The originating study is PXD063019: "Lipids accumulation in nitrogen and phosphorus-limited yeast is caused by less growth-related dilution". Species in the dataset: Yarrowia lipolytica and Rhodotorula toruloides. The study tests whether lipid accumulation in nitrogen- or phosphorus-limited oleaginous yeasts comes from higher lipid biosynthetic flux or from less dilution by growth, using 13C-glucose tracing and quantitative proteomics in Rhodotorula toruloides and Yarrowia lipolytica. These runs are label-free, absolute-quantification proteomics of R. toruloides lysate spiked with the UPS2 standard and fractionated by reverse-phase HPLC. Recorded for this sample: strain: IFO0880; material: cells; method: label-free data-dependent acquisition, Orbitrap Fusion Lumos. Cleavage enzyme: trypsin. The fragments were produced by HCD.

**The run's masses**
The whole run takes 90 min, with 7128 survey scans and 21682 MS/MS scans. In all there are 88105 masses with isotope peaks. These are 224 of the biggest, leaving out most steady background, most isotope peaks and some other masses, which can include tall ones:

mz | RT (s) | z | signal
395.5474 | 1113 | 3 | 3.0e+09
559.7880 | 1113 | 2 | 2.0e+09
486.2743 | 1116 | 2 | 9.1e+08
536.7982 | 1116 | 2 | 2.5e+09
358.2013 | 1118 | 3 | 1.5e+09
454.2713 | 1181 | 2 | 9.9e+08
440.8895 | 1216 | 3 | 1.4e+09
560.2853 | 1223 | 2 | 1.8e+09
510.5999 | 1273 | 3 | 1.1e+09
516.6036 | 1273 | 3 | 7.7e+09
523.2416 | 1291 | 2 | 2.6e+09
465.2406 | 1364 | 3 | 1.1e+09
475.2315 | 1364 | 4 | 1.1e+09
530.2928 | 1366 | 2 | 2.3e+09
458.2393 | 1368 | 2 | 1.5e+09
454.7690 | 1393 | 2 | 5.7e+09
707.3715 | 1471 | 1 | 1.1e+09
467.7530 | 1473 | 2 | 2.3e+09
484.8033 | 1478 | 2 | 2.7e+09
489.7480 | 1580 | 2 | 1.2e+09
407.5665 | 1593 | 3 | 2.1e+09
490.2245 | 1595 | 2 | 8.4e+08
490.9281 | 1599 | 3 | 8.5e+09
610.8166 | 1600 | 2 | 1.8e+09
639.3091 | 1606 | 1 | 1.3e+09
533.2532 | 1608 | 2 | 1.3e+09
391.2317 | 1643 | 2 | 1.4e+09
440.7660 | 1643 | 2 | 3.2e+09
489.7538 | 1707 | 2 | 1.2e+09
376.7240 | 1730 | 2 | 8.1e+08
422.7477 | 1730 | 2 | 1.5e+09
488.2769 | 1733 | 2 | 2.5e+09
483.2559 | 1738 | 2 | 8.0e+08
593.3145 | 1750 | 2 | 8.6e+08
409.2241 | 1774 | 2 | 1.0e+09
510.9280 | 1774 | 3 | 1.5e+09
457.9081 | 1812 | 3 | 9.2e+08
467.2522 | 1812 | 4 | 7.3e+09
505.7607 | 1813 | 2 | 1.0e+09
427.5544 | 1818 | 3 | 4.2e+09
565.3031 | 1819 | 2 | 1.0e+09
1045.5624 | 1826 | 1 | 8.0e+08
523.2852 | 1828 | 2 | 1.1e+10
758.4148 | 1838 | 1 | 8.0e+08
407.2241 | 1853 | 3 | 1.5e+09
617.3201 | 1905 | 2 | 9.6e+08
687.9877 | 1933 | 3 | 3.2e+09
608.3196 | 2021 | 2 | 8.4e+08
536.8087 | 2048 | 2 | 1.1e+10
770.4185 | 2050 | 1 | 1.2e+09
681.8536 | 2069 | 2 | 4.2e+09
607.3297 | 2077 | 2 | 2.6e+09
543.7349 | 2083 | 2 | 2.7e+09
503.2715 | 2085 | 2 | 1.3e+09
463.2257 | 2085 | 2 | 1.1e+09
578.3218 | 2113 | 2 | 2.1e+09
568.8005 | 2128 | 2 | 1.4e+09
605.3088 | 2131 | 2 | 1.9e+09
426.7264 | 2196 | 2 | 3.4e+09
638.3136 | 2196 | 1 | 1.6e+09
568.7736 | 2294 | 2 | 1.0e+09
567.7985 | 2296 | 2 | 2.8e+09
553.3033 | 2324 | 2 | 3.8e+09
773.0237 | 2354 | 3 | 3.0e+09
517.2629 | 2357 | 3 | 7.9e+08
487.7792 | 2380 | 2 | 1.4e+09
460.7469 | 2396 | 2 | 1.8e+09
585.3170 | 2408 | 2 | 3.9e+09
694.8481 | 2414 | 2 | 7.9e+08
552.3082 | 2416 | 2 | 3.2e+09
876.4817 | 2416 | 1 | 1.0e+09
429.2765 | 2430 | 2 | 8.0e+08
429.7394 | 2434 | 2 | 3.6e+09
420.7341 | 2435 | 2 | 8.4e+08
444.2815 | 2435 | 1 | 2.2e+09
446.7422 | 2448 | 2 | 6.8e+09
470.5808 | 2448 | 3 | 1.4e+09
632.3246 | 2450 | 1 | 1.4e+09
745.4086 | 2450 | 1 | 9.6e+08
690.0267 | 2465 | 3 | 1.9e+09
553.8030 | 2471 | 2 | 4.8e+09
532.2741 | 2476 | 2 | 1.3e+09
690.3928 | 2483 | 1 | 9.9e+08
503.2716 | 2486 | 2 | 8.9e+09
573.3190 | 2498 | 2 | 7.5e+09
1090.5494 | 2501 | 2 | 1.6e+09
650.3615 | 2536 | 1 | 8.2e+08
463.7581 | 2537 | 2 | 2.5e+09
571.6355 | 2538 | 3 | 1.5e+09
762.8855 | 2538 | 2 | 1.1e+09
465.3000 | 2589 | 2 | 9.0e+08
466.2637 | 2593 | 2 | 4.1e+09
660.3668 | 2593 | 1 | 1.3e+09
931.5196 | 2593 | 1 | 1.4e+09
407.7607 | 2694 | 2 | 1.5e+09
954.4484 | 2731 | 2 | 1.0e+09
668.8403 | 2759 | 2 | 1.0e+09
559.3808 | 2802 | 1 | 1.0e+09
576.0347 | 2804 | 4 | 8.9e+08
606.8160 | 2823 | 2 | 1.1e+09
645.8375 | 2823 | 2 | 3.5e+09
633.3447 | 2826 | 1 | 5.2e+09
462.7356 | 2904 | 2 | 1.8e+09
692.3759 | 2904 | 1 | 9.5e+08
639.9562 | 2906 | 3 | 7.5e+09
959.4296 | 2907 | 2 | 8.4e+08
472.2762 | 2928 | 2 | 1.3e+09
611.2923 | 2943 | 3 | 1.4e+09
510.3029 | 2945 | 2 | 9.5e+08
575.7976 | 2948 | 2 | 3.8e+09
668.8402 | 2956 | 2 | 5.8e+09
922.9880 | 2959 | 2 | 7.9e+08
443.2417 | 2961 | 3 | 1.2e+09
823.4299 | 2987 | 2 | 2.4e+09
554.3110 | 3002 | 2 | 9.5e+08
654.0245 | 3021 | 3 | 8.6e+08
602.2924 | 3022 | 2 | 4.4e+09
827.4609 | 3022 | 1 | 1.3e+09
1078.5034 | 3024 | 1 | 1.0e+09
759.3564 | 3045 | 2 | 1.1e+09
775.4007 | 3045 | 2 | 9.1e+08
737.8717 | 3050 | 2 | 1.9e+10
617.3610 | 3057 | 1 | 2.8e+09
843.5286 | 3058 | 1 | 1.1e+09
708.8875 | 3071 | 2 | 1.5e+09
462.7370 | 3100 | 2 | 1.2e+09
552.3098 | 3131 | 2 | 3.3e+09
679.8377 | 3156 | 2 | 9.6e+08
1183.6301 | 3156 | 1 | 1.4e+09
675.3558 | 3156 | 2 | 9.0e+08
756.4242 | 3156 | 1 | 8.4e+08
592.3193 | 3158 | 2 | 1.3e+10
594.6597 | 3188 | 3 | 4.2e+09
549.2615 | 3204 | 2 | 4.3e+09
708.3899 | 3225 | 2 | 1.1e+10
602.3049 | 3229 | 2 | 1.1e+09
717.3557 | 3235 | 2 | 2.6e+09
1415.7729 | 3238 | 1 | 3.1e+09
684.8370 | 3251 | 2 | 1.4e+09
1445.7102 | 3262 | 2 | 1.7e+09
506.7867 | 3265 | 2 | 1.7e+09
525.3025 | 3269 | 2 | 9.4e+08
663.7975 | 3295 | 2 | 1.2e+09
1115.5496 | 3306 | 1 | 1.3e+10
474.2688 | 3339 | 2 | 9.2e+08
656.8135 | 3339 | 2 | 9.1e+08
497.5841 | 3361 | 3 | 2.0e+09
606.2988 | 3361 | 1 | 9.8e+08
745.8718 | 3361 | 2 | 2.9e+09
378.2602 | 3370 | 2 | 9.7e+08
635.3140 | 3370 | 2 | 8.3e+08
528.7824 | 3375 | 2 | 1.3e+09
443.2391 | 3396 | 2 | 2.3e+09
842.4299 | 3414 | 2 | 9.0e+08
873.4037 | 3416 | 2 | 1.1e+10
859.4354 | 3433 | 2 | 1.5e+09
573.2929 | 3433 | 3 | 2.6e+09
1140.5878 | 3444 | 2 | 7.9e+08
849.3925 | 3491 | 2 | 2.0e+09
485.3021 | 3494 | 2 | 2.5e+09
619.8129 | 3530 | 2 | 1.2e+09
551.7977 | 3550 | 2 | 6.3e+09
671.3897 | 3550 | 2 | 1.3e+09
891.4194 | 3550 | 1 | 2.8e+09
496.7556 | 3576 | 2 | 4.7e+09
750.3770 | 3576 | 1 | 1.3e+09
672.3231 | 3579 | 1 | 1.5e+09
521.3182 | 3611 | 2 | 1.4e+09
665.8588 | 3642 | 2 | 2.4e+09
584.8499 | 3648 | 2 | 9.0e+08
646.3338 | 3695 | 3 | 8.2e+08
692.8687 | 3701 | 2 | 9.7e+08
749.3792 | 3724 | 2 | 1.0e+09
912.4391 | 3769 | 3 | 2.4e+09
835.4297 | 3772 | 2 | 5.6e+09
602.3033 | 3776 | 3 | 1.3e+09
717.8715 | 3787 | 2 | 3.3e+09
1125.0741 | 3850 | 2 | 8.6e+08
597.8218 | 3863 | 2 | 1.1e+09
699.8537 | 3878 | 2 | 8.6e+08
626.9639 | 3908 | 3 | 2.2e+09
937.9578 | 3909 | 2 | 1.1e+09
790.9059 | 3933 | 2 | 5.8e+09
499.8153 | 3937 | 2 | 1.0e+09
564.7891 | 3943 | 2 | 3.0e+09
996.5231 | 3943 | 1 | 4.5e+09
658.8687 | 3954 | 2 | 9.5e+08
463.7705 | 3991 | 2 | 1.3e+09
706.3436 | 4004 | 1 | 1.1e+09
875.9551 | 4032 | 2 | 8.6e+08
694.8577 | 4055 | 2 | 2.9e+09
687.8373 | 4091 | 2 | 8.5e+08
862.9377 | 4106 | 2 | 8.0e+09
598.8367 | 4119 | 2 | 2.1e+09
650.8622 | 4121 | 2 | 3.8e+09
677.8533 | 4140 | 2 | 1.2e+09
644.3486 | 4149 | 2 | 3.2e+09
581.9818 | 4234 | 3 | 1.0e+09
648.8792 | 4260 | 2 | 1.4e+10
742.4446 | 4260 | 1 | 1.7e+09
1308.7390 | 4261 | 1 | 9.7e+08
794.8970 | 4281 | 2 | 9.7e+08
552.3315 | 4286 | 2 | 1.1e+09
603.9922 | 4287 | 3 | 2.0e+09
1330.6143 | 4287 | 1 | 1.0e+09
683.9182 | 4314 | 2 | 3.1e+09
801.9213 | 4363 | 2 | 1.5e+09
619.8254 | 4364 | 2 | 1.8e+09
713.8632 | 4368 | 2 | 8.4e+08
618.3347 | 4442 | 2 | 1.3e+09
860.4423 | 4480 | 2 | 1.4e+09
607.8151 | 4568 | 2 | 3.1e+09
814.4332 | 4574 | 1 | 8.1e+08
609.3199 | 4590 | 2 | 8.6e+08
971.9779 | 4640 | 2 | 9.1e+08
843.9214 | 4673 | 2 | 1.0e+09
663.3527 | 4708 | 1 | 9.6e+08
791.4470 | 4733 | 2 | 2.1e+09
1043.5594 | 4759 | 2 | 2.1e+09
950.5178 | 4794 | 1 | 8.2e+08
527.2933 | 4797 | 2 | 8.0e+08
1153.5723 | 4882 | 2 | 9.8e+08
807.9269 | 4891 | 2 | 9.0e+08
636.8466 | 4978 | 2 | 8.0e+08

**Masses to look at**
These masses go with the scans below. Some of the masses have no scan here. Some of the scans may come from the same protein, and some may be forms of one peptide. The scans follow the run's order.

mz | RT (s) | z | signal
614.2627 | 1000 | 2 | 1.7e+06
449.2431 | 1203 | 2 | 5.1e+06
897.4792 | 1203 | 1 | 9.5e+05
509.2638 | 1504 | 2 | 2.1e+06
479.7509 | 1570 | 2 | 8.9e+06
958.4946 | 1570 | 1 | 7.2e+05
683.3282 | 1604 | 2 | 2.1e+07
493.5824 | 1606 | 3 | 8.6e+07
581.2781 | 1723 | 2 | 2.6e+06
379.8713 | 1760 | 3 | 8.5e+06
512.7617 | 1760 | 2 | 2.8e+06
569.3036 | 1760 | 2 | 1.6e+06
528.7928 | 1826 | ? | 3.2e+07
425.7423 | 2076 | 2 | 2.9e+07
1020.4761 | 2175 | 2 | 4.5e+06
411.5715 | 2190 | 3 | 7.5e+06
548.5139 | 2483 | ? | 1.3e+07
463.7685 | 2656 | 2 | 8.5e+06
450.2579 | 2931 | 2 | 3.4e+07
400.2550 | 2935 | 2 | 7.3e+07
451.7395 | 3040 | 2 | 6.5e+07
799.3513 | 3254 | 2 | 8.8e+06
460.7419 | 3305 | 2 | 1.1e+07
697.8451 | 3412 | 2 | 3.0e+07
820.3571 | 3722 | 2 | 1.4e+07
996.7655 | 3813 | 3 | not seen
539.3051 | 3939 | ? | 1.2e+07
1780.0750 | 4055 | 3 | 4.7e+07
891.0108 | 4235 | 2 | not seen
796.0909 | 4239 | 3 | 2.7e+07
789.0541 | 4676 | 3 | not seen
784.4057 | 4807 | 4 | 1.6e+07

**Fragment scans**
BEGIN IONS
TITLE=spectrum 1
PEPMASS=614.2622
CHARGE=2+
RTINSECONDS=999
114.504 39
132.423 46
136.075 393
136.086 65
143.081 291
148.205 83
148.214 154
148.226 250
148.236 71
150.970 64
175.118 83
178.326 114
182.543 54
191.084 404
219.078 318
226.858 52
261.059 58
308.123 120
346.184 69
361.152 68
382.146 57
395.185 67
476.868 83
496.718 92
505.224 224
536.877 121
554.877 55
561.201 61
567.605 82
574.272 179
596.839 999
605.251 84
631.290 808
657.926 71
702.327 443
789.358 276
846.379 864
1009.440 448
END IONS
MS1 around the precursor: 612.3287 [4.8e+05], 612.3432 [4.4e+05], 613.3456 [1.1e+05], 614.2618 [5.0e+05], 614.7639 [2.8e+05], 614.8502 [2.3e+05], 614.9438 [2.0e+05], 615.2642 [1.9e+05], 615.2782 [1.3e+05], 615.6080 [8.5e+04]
Putative peptide: SMYGSAGGGNGGGR
Est. probability: 99%
Protein: BY PROTMAP: gi|472587258|gb|EMS24757.1| protein AIR1/2 [Rhodosporidium toruloides NP11] gi|647401185|emb|CDR47257.1| RHTO0S14e01156g1_1 [Rhodosporidium toruloides] (FGENESH: predicted gene_2.548, A0A0K3C9E8)
What each peak is: 136.075 imm. Y | 175.118 y1 | 191.084 a2 | 219.078 b2 | 308.123 int. YGS | 346.184 y4 | 382.146 b3 | 395.185 y10 2+ | 496.718 y12-NH3 2+ | 505.224 y12 2+ | 574.272 y7 | 605.251 p-H2O 2+ | 631.290 y8 | 702.327 y9 | 789.358 y10 | 846.379 y11 | 1009.440 y12

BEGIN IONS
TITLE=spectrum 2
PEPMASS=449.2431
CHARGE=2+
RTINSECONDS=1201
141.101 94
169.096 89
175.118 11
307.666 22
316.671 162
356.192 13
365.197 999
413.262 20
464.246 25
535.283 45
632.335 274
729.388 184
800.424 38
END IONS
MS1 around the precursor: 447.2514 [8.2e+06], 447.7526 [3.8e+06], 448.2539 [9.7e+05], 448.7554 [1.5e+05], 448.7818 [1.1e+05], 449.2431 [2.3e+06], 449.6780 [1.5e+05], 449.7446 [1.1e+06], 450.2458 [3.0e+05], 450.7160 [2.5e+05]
Putative peptide: PAPPATTSR
Est. probability: 99%
Protein: Wbp11/ELF5/Saf1 N-terminal domain-containing protein (FGENESH: predicted gene_1.495, A0A0K3C4R6)
What each peak is: 141.101 a2 | 169.096 b2 | 175.118 y1 | 307.666 y6-H2O 2+ | 316.671 y6 2+ | 356.192 y7-H2O 2+ | 365.197 y7 2+ | 464.246 y4 | 535.283 b6 | 632.335 y6 | 729.388 y7 | 800.424 y8

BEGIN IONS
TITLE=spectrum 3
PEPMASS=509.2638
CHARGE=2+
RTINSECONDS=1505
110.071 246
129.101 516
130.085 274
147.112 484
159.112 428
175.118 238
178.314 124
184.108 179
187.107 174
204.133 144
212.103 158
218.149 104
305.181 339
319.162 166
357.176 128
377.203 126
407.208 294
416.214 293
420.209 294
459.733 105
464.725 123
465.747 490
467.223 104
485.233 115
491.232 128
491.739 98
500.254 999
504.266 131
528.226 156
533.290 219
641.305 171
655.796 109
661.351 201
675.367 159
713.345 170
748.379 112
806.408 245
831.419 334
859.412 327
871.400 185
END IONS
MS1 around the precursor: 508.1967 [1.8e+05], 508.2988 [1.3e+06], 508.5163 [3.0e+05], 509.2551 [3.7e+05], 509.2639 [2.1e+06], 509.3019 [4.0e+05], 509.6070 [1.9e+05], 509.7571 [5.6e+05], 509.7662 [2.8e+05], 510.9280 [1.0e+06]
Putative peptide: SVT(-18.01)SQIDSAK
Est. probability: 90%
Protein: Uncharacterized protein (FGENESH: predicted gene_1.60, A0A0K3C3Q0)
What each peak is: 129.101 y1-H2O | 130.085 y1-NH3 | 147.112 y1 | 159.112 a2 | 187.107 b2 | 218.149 y2 | 305.181 y3 | 357.176 b4 | 407.208 y8-H2O 2+ | 416.214 y8 2+ | 420.209 y4 | 465.747 y9 2+ | 467.223 b5-H2O | 485.233 b5 | 500.254 p-H2O 2+ | 533.290 y5 | 661.351 y6 | 713.345 b7 | 748.379 y7 | 831.419 y8

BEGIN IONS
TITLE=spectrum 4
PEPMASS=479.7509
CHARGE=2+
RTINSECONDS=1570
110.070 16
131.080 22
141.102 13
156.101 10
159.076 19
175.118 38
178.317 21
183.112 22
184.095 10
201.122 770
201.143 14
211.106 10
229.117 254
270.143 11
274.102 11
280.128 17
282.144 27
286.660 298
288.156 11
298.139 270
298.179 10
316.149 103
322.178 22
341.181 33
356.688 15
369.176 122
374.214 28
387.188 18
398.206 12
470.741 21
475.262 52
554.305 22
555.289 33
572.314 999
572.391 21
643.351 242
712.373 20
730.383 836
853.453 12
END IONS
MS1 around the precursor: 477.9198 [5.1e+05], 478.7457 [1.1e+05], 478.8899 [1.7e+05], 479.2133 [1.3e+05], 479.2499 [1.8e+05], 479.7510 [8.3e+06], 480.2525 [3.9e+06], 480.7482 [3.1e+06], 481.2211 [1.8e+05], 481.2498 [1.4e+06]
Putative peptide: DLSAPTAQR
Est. probability: 99%
Protein: BY PROTMAP: gi|472588275|gb|EMS25747.1| kinetochore protein Nuf2 [Rhodosporidium toruloides NP11] gi|647396061|emb|CDR38083.1| RHTO0S03e03180g1_1 [Rhodosporidium toruloides] (FGENESH: predicted gene_8.164, A0A0K3CHM5)
What each peak is: 131.080 int. SA-CO | 159.076 int. SA | 175.118 y1 | 201.122 a2 | 211.106 b2-H2O | 229.117 b2 | 270.143 int. APT | 286.660 y5 2+ | 288.156 a3 | 298.139 b3-H2O | 316.149 b3 | 322.178 y6 2+ | 341.181 int. APTA | 356.688 y7-H2O 2+ | 369.176 b4-H2O | 374.214 y3 | 387.188 b4 | 470.741 p-H2O 2+ | 475.262 y4 | 554.305 y5-H2O | 555.289 y5-NH3 | 572.314 y5 | 643.351 y6 | 712.373 y7-H2O | 730.383 y7

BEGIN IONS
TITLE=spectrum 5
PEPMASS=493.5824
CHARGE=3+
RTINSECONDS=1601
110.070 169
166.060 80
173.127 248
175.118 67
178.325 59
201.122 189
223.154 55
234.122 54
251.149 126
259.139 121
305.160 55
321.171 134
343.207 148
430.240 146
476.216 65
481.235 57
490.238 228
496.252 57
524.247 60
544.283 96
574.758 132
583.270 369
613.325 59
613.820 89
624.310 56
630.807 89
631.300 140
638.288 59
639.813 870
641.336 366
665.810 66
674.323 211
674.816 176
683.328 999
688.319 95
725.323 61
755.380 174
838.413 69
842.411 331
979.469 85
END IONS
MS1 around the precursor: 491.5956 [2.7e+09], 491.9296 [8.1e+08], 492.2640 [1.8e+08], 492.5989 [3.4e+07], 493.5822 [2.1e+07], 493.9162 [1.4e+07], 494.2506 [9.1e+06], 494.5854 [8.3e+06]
Putative peptide: LSLGEHSNPNSPAR
Est. probability: 99%
Protein: BY PROTMAP: gi|472587806|gb|EMS25302.1| Sit4-associated protein [Rhodosporidium toruloides NP11] gi|647398866|emb|CDR43112.1| RHTO0S07e08438g1_1 [Rhodosporidium toruloides] (FGENESH: predicted gene_7.282, A0A0K3CLF2)
What each peak is: 110.070 imm. H | 173.127 a2 | 175.118 y1 | 201.122 b2 | 321.171 y6 2+ | 343.207 y3 | 430.240 y4 | 481.235 y9-H2O 2+ | 490.238 y9 2+ | 544.283 y5 | 574.758 y11-NH3 2+ | 583.270 y11 2+ | 624.310 y6-NH3 | 630.807 y12-H2O 2+ | 631.300 y12-NH3 2+ | 639.813 y12 2+ | 641.336 y6 | 674.323 y13-H2O 2+ | 674.816 y13-NH3 2+ | 683.328 y13 2+ | 755.380 y7 | 842.411 y8 | 979.469 y9

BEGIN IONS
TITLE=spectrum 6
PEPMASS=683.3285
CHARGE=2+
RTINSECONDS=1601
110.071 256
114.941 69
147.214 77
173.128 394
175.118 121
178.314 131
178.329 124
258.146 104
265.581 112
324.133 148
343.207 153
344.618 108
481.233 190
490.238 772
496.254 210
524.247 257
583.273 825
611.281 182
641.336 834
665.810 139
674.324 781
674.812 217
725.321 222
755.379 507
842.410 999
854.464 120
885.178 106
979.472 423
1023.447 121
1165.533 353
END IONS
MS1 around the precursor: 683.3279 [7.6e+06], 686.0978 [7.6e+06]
Against scan 5, the neutral mass is about 113.08 Da lighter. The two peak together, so the shorter may have broken off the longer in the ion source. Shared peaks include that scan's y1, y3, y6, y7, y8, y9, y9 2+ and y11 2+.
Putative peptide: SLGEHSNPNSPAR
Est. probability: 99%
Protein: BY PROTMAP: gi|472587806|gb|EMS25302.1| Sit4-associated protein [Rhodosporidium toruloides NP11] gi|647398866|emb|CDR43112.1| RHTO0S07e08438g1_1 [Rhodosporidium toruloides] (FGENESH: predicted gene_7.282, A0A0K3CLF2)
What each peak is: 110.071 imm. H | 173.128 a2 | 175.118 y1 | 258.146 b3 | 343.207 y3 | 481.233 y9-H2O 2+ | 490.238 y9 2+ | 496.254 a5 | 524.247 b5 | 583.273 y11 2+ | 611.281 b6 | 641.336 y6 | 674.324 p-H2O 2+ | 674.812 p-NH3 2+ | 725.321 b7 | 755.379 y7 | 842.410 y8 | 979.472 y9 | 1023.447 b10 | 1165.533 y11

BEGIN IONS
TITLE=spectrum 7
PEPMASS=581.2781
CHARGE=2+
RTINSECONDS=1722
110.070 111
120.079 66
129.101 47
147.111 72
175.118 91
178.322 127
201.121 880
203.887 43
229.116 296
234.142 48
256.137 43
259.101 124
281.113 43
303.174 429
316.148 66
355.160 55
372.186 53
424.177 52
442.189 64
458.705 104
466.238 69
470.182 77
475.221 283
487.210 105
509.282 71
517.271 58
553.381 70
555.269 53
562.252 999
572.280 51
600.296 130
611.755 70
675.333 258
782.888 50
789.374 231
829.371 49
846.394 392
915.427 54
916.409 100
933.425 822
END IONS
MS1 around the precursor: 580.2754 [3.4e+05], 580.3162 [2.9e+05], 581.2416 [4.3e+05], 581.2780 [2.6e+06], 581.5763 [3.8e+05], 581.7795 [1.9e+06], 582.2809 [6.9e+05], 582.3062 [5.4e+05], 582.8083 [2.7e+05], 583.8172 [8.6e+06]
Putative peptide: DLSGNISGDQR
Est. probability: 99%
Protein: Uncharacterized protein (Rt10032_c06g2957, A0A511KEY8)
What each peak is: 175.118 y1 | 201.121 a2 | 229.116 b2 | 259.101 int. SGN | 303.174 y2 | 316.148 b3 | 355.160 b4-H2O | 372.186 int. LSGN | 458.705 y9-NH3 2+ | 470.182 b5-NH3 | 475.221 y4 | 487.210 b5 | 562.252 y5 | 600.296 b6 | 675.333 y6 | 789.374 y7 | 829.371 y8-NH3 | 846.394 y8 | 915.427 y9-H2O | 916.409 y9-NH3 | 933.425 y9

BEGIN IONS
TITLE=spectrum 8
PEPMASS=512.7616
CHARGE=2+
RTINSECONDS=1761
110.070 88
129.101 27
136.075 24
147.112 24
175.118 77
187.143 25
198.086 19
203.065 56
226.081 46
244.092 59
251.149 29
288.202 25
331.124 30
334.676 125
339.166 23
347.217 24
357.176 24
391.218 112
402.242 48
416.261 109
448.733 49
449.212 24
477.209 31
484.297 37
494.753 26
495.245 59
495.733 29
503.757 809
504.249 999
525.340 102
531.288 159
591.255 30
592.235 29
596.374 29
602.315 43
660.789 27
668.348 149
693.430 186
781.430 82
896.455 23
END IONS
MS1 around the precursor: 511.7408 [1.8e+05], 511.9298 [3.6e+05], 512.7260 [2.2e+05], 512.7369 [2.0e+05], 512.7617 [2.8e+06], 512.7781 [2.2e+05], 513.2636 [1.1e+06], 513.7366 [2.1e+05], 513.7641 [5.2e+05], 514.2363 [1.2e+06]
Putative peptide: QDLHDQLR
Est. probability: 99%
Protein: BY PROTMAP: gi|472588275|gb|EMS25747.1| kinetochore protein Nuf2 [Rhodosporidium toruloides NP11] gi|647396061|emb|CDR38083.1| RHTO0S03e03180g1_1 [Rhodosporidium toruloides] (FGENESH: predicted gene_8.164, A0A0K3CHM5)
What each peak is: 110.070 imm. H | 175.118 y1 | 226.081 b2-H2O | 244.092 b2 | 251.149 int. LH | 288.202 y2 | 334.676 y5 2+ | 339.166 b3-H2O | 357.176 b3 | 391.218 y6 2+ | 416.261 y3 | 448.733 y7 2+ | 477.209 b4-NH3 | 503.757 p-H2O 2+ | 504.249 p-NH3 2+ | 531.288 y4 | 591.255 b5-H2O | 592.235 b5-NH3 | 668.348 y5 | 781.430 y6 | 896.455 y7

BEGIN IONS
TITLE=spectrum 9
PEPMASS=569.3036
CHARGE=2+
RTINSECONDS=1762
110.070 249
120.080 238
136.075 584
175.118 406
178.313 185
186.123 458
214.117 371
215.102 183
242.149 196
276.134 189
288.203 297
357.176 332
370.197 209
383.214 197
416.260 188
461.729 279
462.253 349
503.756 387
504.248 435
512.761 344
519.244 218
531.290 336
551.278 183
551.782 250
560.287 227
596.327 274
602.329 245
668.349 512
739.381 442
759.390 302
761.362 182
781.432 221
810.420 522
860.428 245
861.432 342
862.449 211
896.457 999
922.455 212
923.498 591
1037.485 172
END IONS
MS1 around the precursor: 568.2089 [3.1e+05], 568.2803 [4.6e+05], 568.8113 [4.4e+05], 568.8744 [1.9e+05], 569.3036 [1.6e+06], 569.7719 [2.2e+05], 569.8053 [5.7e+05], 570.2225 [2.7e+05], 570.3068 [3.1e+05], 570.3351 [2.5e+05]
Against scan 8, this peptide measures about 113.08 Da heavier. The two peak together, so the shorter may have broken off the longer in the ion source. The peaks in common include that scan's y1, y2, y3, y4, y5, y6 and y7. Shifted by that mass: scan 8's b2 to 357.176 (b3 here).
Putative peptide: IQDLHDQLR
Est. probability: 99%
Protein: BY PROTMAP: gi|472588275|gb|EMS25747.1| kinetochore protein Nuf2 [Rhodosporidium toruloides NP11] gi|647396061|emb|CDR38083.1| RHTO0S03e03180g1_1 [Rhodosporidium toruloides] (FGENESH: predicted gene_8.164, A0A0K3CHM5)
What each peak is: 110.070 imm. H | 175.118 y1 | 242.149 b2 | 288.203 y2 | 357.176 b3 | 416.260 y3 | 503.756 y8-H2O 2+ | 504.248 y8-NH3 2+ | 512.761 y8 2+ | 531.290 y4 | 668.349 y5 | 781.432 y6 | 896.457 y7
Another precursor seems to contribute: VDYYNVAHR [z=2] - 215.102 b2 | 383.214 y3 | 596.327 y5 | 759.390 y6 | 922.455 y7 | 1037.485 y8

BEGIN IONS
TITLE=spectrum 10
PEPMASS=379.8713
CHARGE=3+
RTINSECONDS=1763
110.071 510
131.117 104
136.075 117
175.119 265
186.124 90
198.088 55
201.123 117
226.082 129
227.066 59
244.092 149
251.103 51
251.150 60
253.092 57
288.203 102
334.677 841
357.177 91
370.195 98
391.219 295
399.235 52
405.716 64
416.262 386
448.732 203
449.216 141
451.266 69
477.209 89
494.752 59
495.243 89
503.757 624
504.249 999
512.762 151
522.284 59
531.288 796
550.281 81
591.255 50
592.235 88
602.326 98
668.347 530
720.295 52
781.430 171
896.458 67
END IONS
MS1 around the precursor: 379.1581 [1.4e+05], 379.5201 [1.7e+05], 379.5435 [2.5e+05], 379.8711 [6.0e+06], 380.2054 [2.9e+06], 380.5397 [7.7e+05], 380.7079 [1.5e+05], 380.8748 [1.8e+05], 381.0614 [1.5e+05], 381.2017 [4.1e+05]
Same neutral mass as scan 9, in a different charge state and at about the same time. The peaks in common include scan 9's y1, y2, y3, y4, y5, y6, y7 and y8 2+.
Putative peptide: IQDLHDQLR
Est. probability: 99%
Protein: BY PROTMAP: gi|472588275|gb|EMS25747.1| kinetochore protein Nuf2 [Rhodosporidium toruloides NP11] gi|647396061|emb|CDR38083.1| RHTO0S03e03180g1_1 [Rhodosporidium toruloides] (FGENESH: predicted gene_8.164, A0A0K3CHM5)
What each peak is: 110.071 imm. H | 175.119 y1 | 244.092 int. QD | 251.150 int. LH | 253.092 int. HD | 288.203 y2 | 334.677 y5 2+ | 357.177 b3 | 391.219 y6 2+ | 399.235 y3-NH3 | 416.262 y3 | 448.732 y7 2+ | 503.757 y8-H2O 2+ | 504.249 y8-NH3 2+ | 512.762 y8 2+ | 531.288 y4 | 668.347 y5 | 781.430 y6 | 896.458 y7

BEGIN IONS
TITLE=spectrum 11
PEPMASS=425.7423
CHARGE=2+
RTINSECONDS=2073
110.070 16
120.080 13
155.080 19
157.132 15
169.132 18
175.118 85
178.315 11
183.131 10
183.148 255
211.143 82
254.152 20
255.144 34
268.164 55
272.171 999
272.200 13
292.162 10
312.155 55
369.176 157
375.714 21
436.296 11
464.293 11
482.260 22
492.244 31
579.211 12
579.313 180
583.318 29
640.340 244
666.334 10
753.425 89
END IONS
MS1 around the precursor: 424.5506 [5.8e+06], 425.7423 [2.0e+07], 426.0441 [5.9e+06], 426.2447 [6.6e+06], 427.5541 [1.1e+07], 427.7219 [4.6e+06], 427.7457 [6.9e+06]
Putative peptide: PLGPVDPR
Est. probability: 99%
Protein: Protein kinase domain-containing protein (AAT19DRAFT_12710, A0A2T0AH23)
What each peak is: 155.080 int. GP | 175.118 y1 | 183.148 a2 | 211.143 b2 | 255.144 y2-NH3 | 268.164 b3 | 272.171 y2 | 292.162 y5 2+ | 312.155 int. PVD | 369.176 int. GPVD | 579.313 b6 | 583.318 y5 | 640.340 y6 | 753.425 y7

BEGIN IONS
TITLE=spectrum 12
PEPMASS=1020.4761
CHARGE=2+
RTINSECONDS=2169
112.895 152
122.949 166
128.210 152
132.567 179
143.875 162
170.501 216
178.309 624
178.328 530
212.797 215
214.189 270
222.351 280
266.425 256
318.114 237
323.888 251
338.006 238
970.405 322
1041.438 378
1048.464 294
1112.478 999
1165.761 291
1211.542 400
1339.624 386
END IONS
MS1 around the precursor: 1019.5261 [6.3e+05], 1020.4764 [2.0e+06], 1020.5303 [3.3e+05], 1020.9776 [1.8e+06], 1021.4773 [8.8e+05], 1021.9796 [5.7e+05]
Putative peptide: TLTEQQQVAASM(+15.99)MTNSQR
Est. probability: 30%
Runners-up: TLTEQQQVAASMM(+15.99)TNSQR (30%); TLTEQQQVASSMMTNSQR (30%)
Protein: Pescadillo homolog (NOP7, A0A061ARR8), if the peptide is right
What each peak is, taking the likeliest candidate: 970.405 y8 | 1041.438 y9 | 1112.478 y10 | 1211.542 y11 | 1339.624 y12

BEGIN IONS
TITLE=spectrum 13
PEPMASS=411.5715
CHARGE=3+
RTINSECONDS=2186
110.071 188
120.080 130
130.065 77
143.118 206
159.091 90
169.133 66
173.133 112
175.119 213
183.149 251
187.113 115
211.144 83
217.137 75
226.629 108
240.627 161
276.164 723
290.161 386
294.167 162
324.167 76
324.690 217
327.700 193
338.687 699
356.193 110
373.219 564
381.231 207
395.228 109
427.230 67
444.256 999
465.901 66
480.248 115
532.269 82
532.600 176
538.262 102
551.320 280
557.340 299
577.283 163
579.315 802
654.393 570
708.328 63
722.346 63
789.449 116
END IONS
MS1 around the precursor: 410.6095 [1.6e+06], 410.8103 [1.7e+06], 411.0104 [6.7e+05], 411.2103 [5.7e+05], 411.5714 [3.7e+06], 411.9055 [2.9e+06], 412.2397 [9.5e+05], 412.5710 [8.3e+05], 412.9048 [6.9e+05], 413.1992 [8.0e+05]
Putative peptide: HRWVPIAPTR
Est. probability: 99%
Protein: BY PROTMAP: gi|342321263|gb|EGU13197.1| Ribosomal protein S8 [Rhodotorula glutinis ATCC 204091] (FGENESH: predicted gene_9.433, A0A0K3CPW4)
What each peak is: 110.071 imm. H | 159.091 imm. W | 175.119 y1 | 183.149 int. PI-CO | 187.113 y3 2+ | 211.144 int. PI | 240.627 b3 2+ | 276.164 y2 | 290.161 b4 2+ | 294.167 b2 | 327.700 y6 2+ | 338.687 b5 2+ | 356.193 y3-NH3 | 373.219 y3 | 395.228 b6 2+ | 427.230 y4-NH3 | 444.256 y4 | 480.248 b3 | 551.320 a4 | 557.340 y5 | 579.315 b4 | 654.393 y6 | 789.449 b6

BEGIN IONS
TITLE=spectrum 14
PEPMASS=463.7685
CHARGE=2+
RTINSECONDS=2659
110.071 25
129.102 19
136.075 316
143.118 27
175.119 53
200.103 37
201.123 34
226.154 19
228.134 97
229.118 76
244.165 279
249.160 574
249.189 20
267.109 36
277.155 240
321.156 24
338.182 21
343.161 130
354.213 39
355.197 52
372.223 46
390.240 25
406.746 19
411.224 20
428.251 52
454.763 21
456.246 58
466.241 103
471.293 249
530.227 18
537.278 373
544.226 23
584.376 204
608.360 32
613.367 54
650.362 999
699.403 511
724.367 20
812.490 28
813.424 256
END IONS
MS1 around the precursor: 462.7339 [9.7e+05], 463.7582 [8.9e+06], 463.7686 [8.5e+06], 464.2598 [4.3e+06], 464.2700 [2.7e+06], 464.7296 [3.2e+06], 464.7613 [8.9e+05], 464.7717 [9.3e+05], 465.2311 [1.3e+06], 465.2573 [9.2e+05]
Putative peptide: VDAGIVQPK
Est. probability: 85%
Runners-up: something else (15%)
Protein: BY PROTMAP: gi|472584037|gb|EMS21653.1| L-arabinokinase [Rhodosporidium toruloides NP11] gi|647400321|emb|CDR45695.1| RHTO0S11e03422g1_1 [Rhodosporidium toruloides] (FGENESH: predicted gene_3.128, A0A0K3CF54)
What each peak is: 129.102 y1-H2O | 226.154 y2-H2O | 244.165 y2 | 343.161 b4 | 354.213 y3-H2O | 355.197 y3-NH3 | 372.223 y3 | 428.251 a5 | 454.763 p-H2O 2+ | 456.246 b5 | 471.293 y4 | 584.376 y5

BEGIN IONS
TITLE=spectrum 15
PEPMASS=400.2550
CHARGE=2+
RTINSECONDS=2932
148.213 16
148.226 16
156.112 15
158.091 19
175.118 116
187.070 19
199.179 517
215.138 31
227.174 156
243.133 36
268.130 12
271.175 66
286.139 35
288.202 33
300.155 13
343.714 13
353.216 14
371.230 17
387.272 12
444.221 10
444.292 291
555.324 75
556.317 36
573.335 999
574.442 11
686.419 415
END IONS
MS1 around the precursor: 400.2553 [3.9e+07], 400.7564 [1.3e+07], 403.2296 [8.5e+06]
Putative peptide: ILEGVIR
Est. probability: 99%
Protein: Trafficking protein particle complex subunit BET3 (RHTO0S_02e03972g, A0A061AG75)
What each peak is: 158.091 y1-NH3 | 175.118 y1 | 187.070 int. EG | 199.179 a2 | 215.138 int. LE-CO | 227.174 b2 | 243.133 int. LE | 268.130 int. EGV-H2O | 271.175 y2-NH3 | 286.139 int. EGV | 288.202 y2 | 300.155 int. LEG | 343.714 y6 2+ | 387.272 y3 | 444.292 y4 | 555.324 y5-H2O | 573.335 y5 | 686.419 y6

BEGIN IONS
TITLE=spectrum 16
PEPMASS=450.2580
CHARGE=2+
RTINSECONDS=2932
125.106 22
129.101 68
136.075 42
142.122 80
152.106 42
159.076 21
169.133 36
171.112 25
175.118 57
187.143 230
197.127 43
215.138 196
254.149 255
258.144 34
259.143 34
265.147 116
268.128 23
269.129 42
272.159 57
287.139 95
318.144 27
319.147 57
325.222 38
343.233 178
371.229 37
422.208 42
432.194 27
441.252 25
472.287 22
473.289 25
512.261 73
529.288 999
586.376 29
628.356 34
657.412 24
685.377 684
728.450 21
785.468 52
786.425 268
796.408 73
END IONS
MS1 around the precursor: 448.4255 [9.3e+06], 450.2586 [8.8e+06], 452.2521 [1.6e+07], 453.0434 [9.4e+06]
Putative peptide: LTGVPAWR
Est. probability: 99%
Protein: BY PROTMAP: gi|472581777|gb|EMS19492.1| MFS transporter, sugar:H+ symporter [Rhodosporidium toruloides NP11] gi|647402513|emb|CDR48746.1| RHTO0S20e00496g1_1 [Rhodosporidium toruloides] (FGENESH: predicted gene_15.18, A0A0K3CUF1)
What each peak is: 159.076 int. TG | 175.118 y1 | 187.143 a2 | 197.127 b2-H2O | 215.138 b2 | 254.149 b3-H2O | 258.144 int. TGV | 265.147 y4 2+ | 272.159 b3 | 343.233 a4 | 371.229 b4 | 441.252 p-H2O 2+ | 512.261 y4-NH3 | 529.288 y4 | 628.356 y5 | 685.377 y6 | 786.425 y7

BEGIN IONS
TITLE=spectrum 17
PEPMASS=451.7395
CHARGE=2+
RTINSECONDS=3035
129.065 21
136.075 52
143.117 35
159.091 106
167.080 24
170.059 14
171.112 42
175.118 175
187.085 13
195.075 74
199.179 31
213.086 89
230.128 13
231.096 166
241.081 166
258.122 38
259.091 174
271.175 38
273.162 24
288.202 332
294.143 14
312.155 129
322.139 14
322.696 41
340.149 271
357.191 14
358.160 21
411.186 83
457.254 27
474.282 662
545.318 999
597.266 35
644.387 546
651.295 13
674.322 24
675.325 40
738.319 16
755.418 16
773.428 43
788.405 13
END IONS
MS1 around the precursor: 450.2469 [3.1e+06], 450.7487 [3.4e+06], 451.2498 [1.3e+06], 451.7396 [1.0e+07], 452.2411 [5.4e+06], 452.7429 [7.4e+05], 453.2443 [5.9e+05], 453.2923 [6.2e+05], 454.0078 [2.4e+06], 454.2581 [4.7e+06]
Putative peptide: EEVAWLR
Est. probability: 99%
Protein: BY PROTMAP: gi|472584037|gb|EMS21653.1| L-arabinokinase [Rhodosporidium toruloides NP11] gi|647400321|emb|CDR45695.1| RHTO0S11e03422g1_1 [Rhodosporidium toruloides] (FGENESH: predicted gene_3.128, A0A0K3CF54)
What each peak is: 143.117 int. VA-CO | 159.091 imm. W | 171.112 int. VA | 175.118 y1 | 230.128 int. AW-CO | 231.096 a2 | 241.081 b2-H2O | 258.122 int. AW | 259.091 b2 | 271.175 y2-NH3 | 273.162 y4 2+ | 288.202 y2 | 322.696 y5 2+ | 340.149 b3-H2O | 357.191 int. VAW | 358.160 b3 | 411.186 b4-H2O | 457.254 y3-NH3 | 474.282 y3 | 545.318 y4 | 597.266 b5-H2O | 644.387 y5 | 755.418 y6-H2O | 773.428 y6

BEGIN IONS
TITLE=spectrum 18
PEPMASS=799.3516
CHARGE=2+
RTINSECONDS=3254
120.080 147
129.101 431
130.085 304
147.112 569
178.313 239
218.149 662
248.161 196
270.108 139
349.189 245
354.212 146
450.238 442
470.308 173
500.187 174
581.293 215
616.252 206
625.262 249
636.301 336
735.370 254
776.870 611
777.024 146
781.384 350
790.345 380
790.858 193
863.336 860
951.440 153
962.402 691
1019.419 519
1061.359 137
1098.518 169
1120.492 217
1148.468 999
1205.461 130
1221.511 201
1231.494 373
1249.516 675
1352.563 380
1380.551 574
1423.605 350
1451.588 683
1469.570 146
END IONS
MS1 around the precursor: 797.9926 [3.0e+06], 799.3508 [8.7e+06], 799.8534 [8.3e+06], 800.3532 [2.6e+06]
Putative peptide: C(+125.05)RDFSEVGETMAK
Est. probability: 99%
Protein: Trafficking protein particle complex subunit BET3 (RHTO0S_02e03972g, A0A061AG75)
What each peak is: 120.080 imm. F | 129.101 y1-H2O | 130.085 y1-NH3 | 147.112 y1 | 218.149 y2 | 349.189 y3 | 450.238 y4 | 500.187 b3 | 616.252 b10-H2O 2+ | 625.262 b10 2+ | 636.301 y6 | 735.370 y7 | 790.345 p-H2O 2+ | 863.336 b6 | 951.440 y9 | 962.402 b7 | 1019.419 b8 | 1098.518 y10 | 1148.468 b9 | 1221.511 a10 | 1231.494 b10-H2O | 1249.516 b10 | 1352.563 a11 | 1380.551 b11 | 1423.605 a12 | 1451.588 b12

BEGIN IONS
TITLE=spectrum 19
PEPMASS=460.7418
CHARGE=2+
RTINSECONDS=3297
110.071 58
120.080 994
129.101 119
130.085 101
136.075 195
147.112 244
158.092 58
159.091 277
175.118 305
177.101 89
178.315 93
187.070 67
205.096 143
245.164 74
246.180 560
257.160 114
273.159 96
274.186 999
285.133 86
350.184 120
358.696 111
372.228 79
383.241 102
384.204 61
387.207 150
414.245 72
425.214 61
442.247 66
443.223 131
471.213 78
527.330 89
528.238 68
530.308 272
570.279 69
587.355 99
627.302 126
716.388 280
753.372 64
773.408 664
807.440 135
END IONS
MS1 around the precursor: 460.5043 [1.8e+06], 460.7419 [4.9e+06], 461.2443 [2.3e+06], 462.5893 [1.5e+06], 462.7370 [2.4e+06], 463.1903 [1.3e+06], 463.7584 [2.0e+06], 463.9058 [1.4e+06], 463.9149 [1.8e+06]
Putative peptide: FGWFHVK
Est. probability: 95%
Protein: Putative phosphate transporter (FGENESH: predicted gene_12.219, A0A0K3CMJ3)
What each peak is: 110.071 imm. H | 120.080 imm. F | 129.101 y1-H2O | 130.085 y1-NH3 | 147.112 y1 | 159.091 imm. W | 177.101 a2 | 205.096 b2 | 246.180 y2 | 285.133 int. FH | 350.184 y5-NH3 2+ | 358.696 y5 2+ | 383.241 y3 | 384.204 int. FHV | 387.207 y6 2+ | 471.213 int. WFH | 528.238 int. GWFH | 530.308 y4 | 570.279 int. WFHV | 716.388 y5 | 773.408 y6

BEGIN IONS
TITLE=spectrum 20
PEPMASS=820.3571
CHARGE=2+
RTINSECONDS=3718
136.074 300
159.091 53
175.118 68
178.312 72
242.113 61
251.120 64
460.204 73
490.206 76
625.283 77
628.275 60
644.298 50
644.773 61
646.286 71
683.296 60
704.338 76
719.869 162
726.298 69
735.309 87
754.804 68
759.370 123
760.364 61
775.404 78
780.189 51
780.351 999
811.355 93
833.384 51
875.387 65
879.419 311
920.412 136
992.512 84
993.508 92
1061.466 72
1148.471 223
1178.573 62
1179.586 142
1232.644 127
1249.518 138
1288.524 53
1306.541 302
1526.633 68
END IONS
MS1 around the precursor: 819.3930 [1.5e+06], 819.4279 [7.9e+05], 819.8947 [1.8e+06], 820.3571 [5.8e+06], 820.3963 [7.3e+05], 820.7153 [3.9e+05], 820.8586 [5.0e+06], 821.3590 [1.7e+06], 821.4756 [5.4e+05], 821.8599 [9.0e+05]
Putative peptide: LGYGTC(+125.05)SETLSC(+125.05)R
Est. probability: 99%
Protein: BY PROTMAP: gi|472584037|gb|EMS21653.1| L-arabinokinase [Rhodosporidium toruloides NP11] gi|647400321|emb|CDR45695.1| RHTO0S11e03422g1_1 [Rhodosporidium toruloides] (FGENESH: predicted gene_3.128, A0A0K3CF54)
What each peak is: 136.074 imm. Y | 175.118 y1 | 490.206 y3 | 644.773 y10-H2O 2+ | 704.338 y5 | 726.298 y11-H2O 2+ | 735.309 y11 2+ | 754.804 y12-H2O 2+ | 811.355 p-H2O 2+ | 833.384 y6 | 920.412 y7 | 1148.471 y8 | 1249.518 y9 | 1288.524 y10-H2O | 1306.541 y10 | 1526.633 y12

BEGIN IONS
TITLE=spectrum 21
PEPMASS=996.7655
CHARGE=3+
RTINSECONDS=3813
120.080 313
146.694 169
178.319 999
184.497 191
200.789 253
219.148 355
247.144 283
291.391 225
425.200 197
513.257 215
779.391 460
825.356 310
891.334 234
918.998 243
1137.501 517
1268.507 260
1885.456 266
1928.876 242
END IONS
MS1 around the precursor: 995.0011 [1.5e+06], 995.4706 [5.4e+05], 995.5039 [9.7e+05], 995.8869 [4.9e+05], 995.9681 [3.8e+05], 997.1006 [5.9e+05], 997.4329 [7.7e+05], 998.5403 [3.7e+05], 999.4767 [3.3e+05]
Putative peptide: FVFPDRPSDDTADDAAMNDEPSGLYDK
Est. probability: 60%
Runners-up: something else (40%)
Protein: Wbp11/ELF5/Saf1 N-terminal domain-containing protein (FGENESH: predicted gene_1.495, A0A0K3C4R6), if the peptide is right
What each peak is: 120.080 imm. F | 219.148 a2 | 247.144 b2 | 425.200 y3 | 779.391 y7 | 825.356 b15 2+ | 1137.501 y10

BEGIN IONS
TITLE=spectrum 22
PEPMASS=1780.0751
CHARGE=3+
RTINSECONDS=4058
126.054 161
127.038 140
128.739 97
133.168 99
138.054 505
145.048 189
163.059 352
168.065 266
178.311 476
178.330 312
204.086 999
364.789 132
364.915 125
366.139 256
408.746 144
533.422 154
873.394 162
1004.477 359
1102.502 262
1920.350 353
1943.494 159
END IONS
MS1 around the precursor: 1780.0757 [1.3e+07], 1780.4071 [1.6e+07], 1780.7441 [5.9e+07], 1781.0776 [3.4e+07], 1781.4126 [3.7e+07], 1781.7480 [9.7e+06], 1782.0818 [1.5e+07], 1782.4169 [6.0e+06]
Putative peptide: no reliable match

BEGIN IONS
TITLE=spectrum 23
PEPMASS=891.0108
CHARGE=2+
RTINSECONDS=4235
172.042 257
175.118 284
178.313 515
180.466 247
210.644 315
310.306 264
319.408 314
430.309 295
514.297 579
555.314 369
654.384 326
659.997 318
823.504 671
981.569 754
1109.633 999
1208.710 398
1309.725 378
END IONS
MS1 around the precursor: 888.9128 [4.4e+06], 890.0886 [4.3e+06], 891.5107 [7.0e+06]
Putative peptide: LSSIATVQGTPVIPIER
Est. probability: 90%
Protein: Chloride channel protein (AAT19DRAFT_14836, A0A2T0A8Z1)
What each peak is: 175.118 y1 | 514.297 y4 | 555.314 y10 2+ | 654.384 b7-H2O | 823.504 y7 | 981.569 y9 | 1109.633 y10 | 1208.710 y11 | 1309.725 y12

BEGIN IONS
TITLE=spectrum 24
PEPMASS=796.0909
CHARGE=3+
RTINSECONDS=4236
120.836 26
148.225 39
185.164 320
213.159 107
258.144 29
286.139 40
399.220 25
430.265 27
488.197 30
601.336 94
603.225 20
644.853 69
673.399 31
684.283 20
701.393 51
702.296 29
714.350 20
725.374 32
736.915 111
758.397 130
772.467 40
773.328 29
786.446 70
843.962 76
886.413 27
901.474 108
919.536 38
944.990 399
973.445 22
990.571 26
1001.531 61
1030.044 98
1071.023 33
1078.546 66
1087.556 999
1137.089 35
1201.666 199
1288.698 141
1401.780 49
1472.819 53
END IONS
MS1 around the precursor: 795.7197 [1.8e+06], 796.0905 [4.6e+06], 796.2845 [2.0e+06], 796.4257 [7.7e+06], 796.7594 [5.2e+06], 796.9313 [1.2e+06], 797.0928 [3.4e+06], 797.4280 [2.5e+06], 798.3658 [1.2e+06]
Putative peptide: LVN(+0.98)GISDDVALSPNAFVSRPSVK
Est. probability: 99%
Protein: BY PROTMAP: gi|342320334|gb|EGU12275.1| putative Nucleoporin [Rhodotorula glutinis ATCC 204091] (FGENESH: predicted gene_18.18, A0A0K3CVZ5)
What each peak is: 185.164 a2 | 213.159 b2 | 258.144 int. GIS | 286.139 int. N(+0.98)GI | 399.220 int. DVAL | 430.265 y4 | 601.336 y11 2+ | 644.853 y12 2+ | 673.399 y6 | 701.393 y13 2+ | 725.374 y21 3+ | 736.915 y14 2+ | 758.397 y22 3+ | 772.467 y7 | 786.446 y15 2+ | 843.962 y16 2+ | 901.474 y17 2+ | 919.536 y8 | 944.990 y18 2+ | 990.571 y9 | 1001.531 y19 2+ | 1030.044 y20 2+ | 1078.546 y21-H2O 2+ | 1087.556 y21 2+ | 1137.089 y22 2+ | 1201.666 y11 | 1288.698 y12 | 1401.780 y13 | 1472.819 y14

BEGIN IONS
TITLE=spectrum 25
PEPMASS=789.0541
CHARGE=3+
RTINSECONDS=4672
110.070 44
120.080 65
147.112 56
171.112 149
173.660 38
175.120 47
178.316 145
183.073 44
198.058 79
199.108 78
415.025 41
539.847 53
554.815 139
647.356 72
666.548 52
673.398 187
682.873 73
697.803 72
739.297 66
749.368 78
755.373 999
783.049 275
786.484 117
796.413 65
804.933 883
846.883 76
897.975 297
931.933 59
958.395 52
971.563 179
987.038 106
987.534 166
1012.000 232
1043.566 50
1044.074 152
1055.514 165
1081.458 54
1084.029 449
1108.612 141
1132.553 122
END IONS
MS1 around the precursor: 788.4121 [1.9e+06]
Putative peptide: TPGSC(+125.05)WPFAGQHGQIGIQLSR
Est. probability: 99%
Protein: SUN domain-containing protein (FGENESH: predicted gene_1.448, A0A0K3C7D1)
What each peak is: 110.070 imm. H | 120.080 imm. F | 171.112 a2 | 175.120 y1 | 199.108 b2 | 554.815 y10 2+ | 647.356 y12 2+ | 673.398 y6 | 682.873 y13 2+ | 697.803 b12 2+ | 755.373 y20 3+ | 783.049 p-H2O 3+ | 786.484 y7 | 796.413 y15-NH3 2+ | 804.933 y15 2+ | 846.883 b15 2+ | 897.975 y16 2+ | 931.933 b17 2+ | 971.563 y9 | 1012.000 y17 2+ | 1055.514 y18 2+ | 1084.029 y19 2+ | 1108.612 y10 | 1132.553 y20 2+

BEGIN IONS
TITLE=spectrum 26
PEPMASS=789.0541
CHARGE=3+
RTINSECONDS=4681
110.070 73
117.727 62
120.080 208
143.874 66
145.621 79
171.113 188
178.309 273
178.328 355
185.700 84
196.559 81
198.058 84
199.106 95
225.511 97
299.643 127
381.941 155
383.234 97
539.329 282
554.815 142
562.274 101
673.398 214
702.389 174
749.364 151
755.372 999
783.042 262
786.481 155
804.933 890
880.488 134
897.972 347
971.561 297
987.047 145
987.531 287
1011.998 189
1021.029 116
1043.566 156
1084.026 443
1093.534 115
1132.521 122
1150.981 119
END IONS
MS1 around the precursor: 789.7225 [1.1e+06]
Same precursor as scan 25 and at about the same time. Shared peaks include scan 25's y7, y9, y10 2+, y15 2+, y16 2+, y17 2+, y19 2+ and y20 3+.
Putative peptide: TPGSC(+125.05)WPFAGQHGQIGIQLSR
Est. probability: 90%
Protein: SUN domain-containing protein (FGENESH: predicted gene_1.448, A0A0K3C7D1)
What each peak is: 110.070 imm. H | 120.080 imm. F | 171.113 a2 | 199.106 b2 | 554.815 y10 2+ | 673.398 y6 | 755.372 y20 3+ | 783.042 p-H2O 3+ | 786.481 y7 | 804.933 y15 2+ | 897.972 y16 2+ | 971.561 y9 | 1011.998 y17 2+ | 1084.026 y19 2+

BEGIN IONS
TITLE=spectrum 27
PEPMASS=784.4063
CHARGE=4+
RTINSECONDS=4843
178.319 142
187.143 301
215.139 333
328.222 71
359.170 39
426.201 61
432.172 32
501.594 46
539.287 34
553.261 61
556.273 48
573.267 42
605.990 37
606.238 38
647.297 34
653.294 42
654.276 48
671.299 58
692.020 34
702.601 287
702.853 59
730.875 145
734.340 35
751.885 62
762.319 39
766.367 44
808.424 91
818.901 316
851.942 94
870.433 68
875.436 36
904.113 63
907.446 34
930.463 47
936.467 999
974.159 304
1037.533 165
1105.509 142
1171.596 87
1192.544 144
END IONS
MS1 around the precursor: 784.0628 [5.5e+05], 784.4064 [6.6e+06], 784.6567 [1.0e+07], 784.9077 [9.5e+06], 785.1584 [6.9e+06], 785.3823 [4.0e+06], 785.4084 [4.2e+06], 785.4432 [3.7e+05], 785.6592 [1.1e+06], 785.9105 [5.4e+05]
Putative peptide: TLLPTDEYKPGAVLPPHLSPFVDEDEVR
Est. probability: 90%
Protein: Pescadillo homolog (NOP7, A0A061ARR8)
What each peak is: 187.143 a2 | 215.139 b2 | 328.222 b3 | 553.261 y9 2+ | 606.238 int. PTDEY | 647.297 y5 | 692.020 y19 3+ | 702.601 y25 4+ | 702.853 y25 4+ isotope | 730.875 y26 4+ | 762.319 y6 | 818.901 y14 2+ | 870.433 y23 3+ | 875.436 y15 2+ | 904.113 y24 3+ | 936.467 y25 3+ | 974.159 y26 3+ | 1037.533 y19 2+ | 1105.509 y9 | 1192.544 y10

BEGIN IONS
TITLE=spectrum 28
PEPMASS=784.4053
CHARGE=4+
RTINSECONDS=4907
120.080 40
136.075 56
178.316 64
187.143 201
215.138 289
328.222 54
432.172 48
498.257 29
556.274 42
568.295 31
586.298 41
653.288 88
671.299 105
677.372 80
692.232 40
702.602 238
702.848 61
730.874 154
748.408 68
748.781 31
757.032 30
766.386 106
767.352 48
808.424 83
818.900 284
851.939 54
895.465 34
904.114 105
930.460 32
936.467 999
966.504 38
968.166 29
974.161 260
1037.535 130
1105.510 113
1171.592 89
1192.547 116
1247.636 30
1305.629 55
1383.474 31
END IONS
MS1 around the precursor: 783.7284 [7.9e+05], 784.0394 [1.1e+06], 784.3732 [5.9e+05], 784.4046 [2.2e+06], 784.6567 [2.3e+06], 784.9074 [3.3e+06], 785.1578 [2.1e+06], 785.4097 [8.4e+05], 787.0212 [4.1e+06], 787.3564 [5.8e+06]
The same precursor as scan 27. The peaks in common include that scan's y10, y14 2+, y19 2+, y24 3+, y25 3+, y25 4+, y26 3+ and y26 4+.
Putative peptide: TLLPTDEYKPGAVLPPHLSPFVDEDEVR
Est. probability: 90%
Protein: Pescadillo homolog (NOP7, A0A061ARR8)
What each peak is: 120.080 imm. F | 136.075 imm. Y | 187.143 a2 | 215.138 b2 | 328.222 b3 | 677.372 b19 3+ | 702.602 y25 4+ | 702.848 y25 4+ isotope | 730.874 y26 4+ | 818.900 y14 2+ | 904.114 y24 3+ | 936.467 y25 3+ | 974.161 y26 3+ | 1037.535 y19 2+ | 1105.510 y9 | 1192.547 y10 | 1247.636 y22 2+ | 1305.629 y11

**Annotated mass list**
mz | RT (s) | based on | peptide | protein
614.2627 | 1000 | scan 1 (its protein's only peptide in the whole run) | SMYGSAGGGNGGGR | BY PROTMAP: gi|472587258|gb|EMS24757.1| protein AIR1/2 [Rhodosporidium toruloides NP11] gi|647401185|emb|CDR47257.1| RHTO0S14e01156g1_1 [Rhodosporidium toruloides] (A0A0K3C9E8) (rests on one peptide)
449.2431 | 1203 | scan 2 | PAPPATTSR | Wbp11/ELF5/Saf1 N-terminal domain-containing protein (A0A0K3C4R6)
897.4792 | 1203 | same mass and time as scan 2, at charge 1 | PAPPATTSR | Wbp11/ELF5/Saf1 N-terminal domain-containing protein (A0A0K3C4R6)
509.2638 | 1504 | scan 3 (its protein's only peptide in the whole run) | SVT(-18.01)SQIDSAK | Uncharacterized protein (A0A0K3C3Q0) (rests on one peptide)
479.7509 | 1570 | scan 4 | DLSAPTAQR | BY PROTMAP: gi|472588275|gb|EMS25747.1| kinetochore protein Nuf2 [Rhodosporidium toruloides NP11] gi|647396061|emb|CDR38083.1| RHTO0S03e03180g1_1 [Rhodosporidium toruloides] (A0A0K3CHM5)
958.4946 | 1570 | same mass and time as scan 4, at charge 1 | DLSAPTAQR | BY PROTMAP: gi|472588275|gb|EMS25747.1| kinetochore protein Nuf2 [Rhodosporidium toruloides NP11] gi|647396061|emb|CDR38083.1| RHTO0S03e03180g1_1 [Rhodosporidium toruloides] (A0A0K3CHM5)
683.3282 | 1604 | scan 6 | SLGEHSNPNSPAR | BY PROTMAP: gi|472587806|gb|EMS25302.1| Sit4-associated protein [Rhodosporidium toruloides NP11] gi|647398866|emb|CDR43112.1| RHTO0S07e08438g1_1 [Rhodosporidium toruloides] (A0A0K3CLF2)
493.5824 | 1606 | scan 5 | LSLGEHSNPNSPAR | BY PROTMAP: gi|472587806|gb|EMS25302.1| Sit4-associated protein [Rhodosporidium toruloides NP11] gi|647398866|emb|CDR43112.1| RHTO0S07e08438g1_1 [Rhodosporidium toruloides] (A0A0K3CLF2)
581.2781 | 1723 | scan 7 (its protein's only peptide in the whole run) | DLSGNISGDQR | Uncharacterized protein (A0A511KEY8) (rests on one peptide)
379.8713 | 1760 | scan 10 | IQDLHDQLR | BY PROTMAP: gi|472588275|gb|EMS25747.1| kinetochore protein Nuf2 [Rhodosporidium toruloides NP11] gi|647396061|emb|CDR38083.1| RHTO0S03e03180g1_1 [Rhodosporidium toruloides] (A0A0K3CHM5)
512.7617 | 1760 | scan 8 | QDLHDQLR | BY PROTMAP: gi|472588275|gb|EMS25747.1| kinetochore protein Nuf2 [Rhodosporidium toruloides NP11] gi|647396061|emb|CDR38083.1| RHTO0S03e03180g1_1 [Rhodosporidium toruloides] (A0A0K3CHM5)
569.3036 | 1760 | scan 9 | IQDLHDQLR | BY PROTMAP: gi|472588275|gb|EMS25747.1| kinetochore protein Nuf2 [Rhodosporidium toruloides NP11] gi|647396061|emb|CDR38083.1| RHTO0S03e03180g1_1 [Rhodosporidium toruloides] (A0A0K3CHM5)
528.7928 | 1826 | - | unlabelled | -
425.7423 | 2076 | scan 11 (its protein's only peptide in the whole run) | PLGPVDPR | Protein kinase domain-containing protein (A0A2T0AH23) (rests on one peptide)
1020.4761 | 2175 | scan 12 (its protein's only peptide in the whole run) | TLTEQQQVAASM(+15.99)MTNSQR (only a guess) | NOP7, if the peptide is right (rests on one peptide)
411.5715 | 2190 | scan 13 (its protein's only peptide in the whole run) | HRWVPIAPTR | BY PROTMAP: gi|342321263|gb|EGU13197.1| Ribosomal protein S8 [Rhodotorula glutinis ATCC 204091] (A0A0K3CPW4) (rests on one peptide)
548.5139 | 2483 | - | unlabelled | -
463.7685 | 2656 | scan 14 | VDAGIVQPK | BY PROTMAP: gi|472584037|gb|EMS21653.1| L-arabinokinase [Rhodosporidium toruloides NP11] gi|647400321|emb|CDR45695.1| RHTO0S11e03422g1_1 [Rhodosporidium toruloides] (A0A0K3CF54)
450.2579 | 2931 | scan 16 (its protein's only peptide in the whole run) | LTGVPAWR | BY PROTMAP: gi|472581777|gb|EMS19492.1| MFS transporter, sugar:H+ symporter [Rhodosporidium toruloides NP11] gi|647402513|emb|CDR48746.1| RHTO0S20e00496g1_1 [Rhodosporidium toruloides] (A0A0K3CUF1) (rests on one peptide)
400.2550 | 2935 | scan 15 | ILEGVIR | Trafficking protein particle complex subunit BET3 (A0A061AG75)
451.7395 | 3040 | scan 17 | EEVAWLR | BY PROTMAP: gi|472584037|gb|EMS21653.1| L-arabinokinase [Rhodosporidium toruloides NP11] gi|647400321|emb|CDR45695.1| RHTO0S11e03422g1_1 [Rhodosporidium toruloides] (A0A0K3CF54)
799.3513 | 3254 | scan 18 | C(+125.05)RDFSEVGETMAK | Trafficking protein particle complex subunit BET3 (A0A061AG75)
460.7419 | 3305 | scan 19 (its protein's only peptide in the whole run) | FGWFHVK | Putative phosphate transporter (A0A0K3CMJ3) (rests on one peptide)
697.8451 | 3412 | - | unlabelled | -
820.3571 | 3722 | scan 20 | LGYGTC(+125.05)SETLSC(+125.05)R | BY PROTMAP: gi|472584037|gb|EMS21653.1| L-arabinokinase [Rhodosporidium toruloides NP11] gi|647400321|emb|CDR45695.1| RHTO0S11e03422g1_1 [Rhodosporidium toruloides] (A0A0K3CF54)
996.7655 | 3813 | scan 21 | FVFPDRPSDDTADDAAMNDEPSGLYDK (uncertain) | Wbp11/ELF5/Saf1 N-terminal domain-containing protein (A0A0K3C4R6), if the peptide is right
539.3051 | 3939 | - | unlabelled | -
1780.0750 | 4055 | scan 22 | unlabelled | -
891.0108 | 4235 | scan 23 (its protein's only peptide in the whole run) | LSSIATVQGTPVIPIER | Chloride channel protein (A0A2T0A8Z1) (rests on one peptide)
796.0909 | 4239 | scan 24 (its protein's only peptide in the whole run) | LVN(+0.98)GISDDVALSPNAFVSRPSVK | BY PROTMAP: gi|342320334|gb|EGU12275.1| putative Nucleoporin [Rhodotorula glutinis ATCC 204091] (A0A0K3CVZ5) (rests on one peptide)
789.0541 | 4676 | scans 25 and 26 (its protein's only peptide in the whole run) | TPGSC(+125.05)WPFAGQHGQIGIQLSR | SUN domain-containing protein (A0A0K3C7D1) (rests on one peptide)
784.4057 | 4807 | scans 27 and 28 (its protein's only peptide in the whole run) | TLLPTDEYKPGAVLPPHLSPFVDEDEVR | NOP7 (rests on one peptide)

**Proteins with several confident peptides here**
- Scans 4, 8, 9 and 10: 3 peptides of BY PROTMAP: gi|472588275|gb|EMS25747.1| kinetochore protein Nuf2 [Rhodosporidium toruloides NP11] gi|647396061|emb|CDR38083.1| RHTO0S03e03180g1_1 [Rhodosporidium toruloides] (FGENESH: predicted gene_8.164, A0A0K3CHM5). These scans cover residues 103-111 and 250-258 of its 449 residues.
- Scans 5 and 6: 2 peptides of BY PROTMAP: gi|472587806|gb|EMS25302.1| Sit4-associated protein [Rhodosporidium toruloides NP11] gi|647398866|emb|CDR43112.1| RHTO0S07e08438g1_1 [Rhodosporidium toruloides] (FGENESH: predicted gene_7.282, A0A0K3CLF2). These scans cover residues 1180-1193 of its 1282 residues.
- Scans 14, 17 and 20: 3 peptides of BY PROTMAP: gi|472584037|gb|EMS21653.1| L-arabinokinase [Rhodosporidium toruloides NP11] gi|647400321|emb|CDR45695.1| RHTO0S11e03422g1_1 [Rhodosporidium toruloides] (FGENESH: predicted gene_3.128, A0A0K3CF54). These scans cover residues 80-88, 114-120 and 393-405 of its 491 residues.
- Scans 15 and 18: 2 peptides of Trafficking protein particle complex subunit BET3 (RHTO0S_02e03972g, A0A061AG75). These scans cover residues 81-93 and 150-156 of its 200 residues.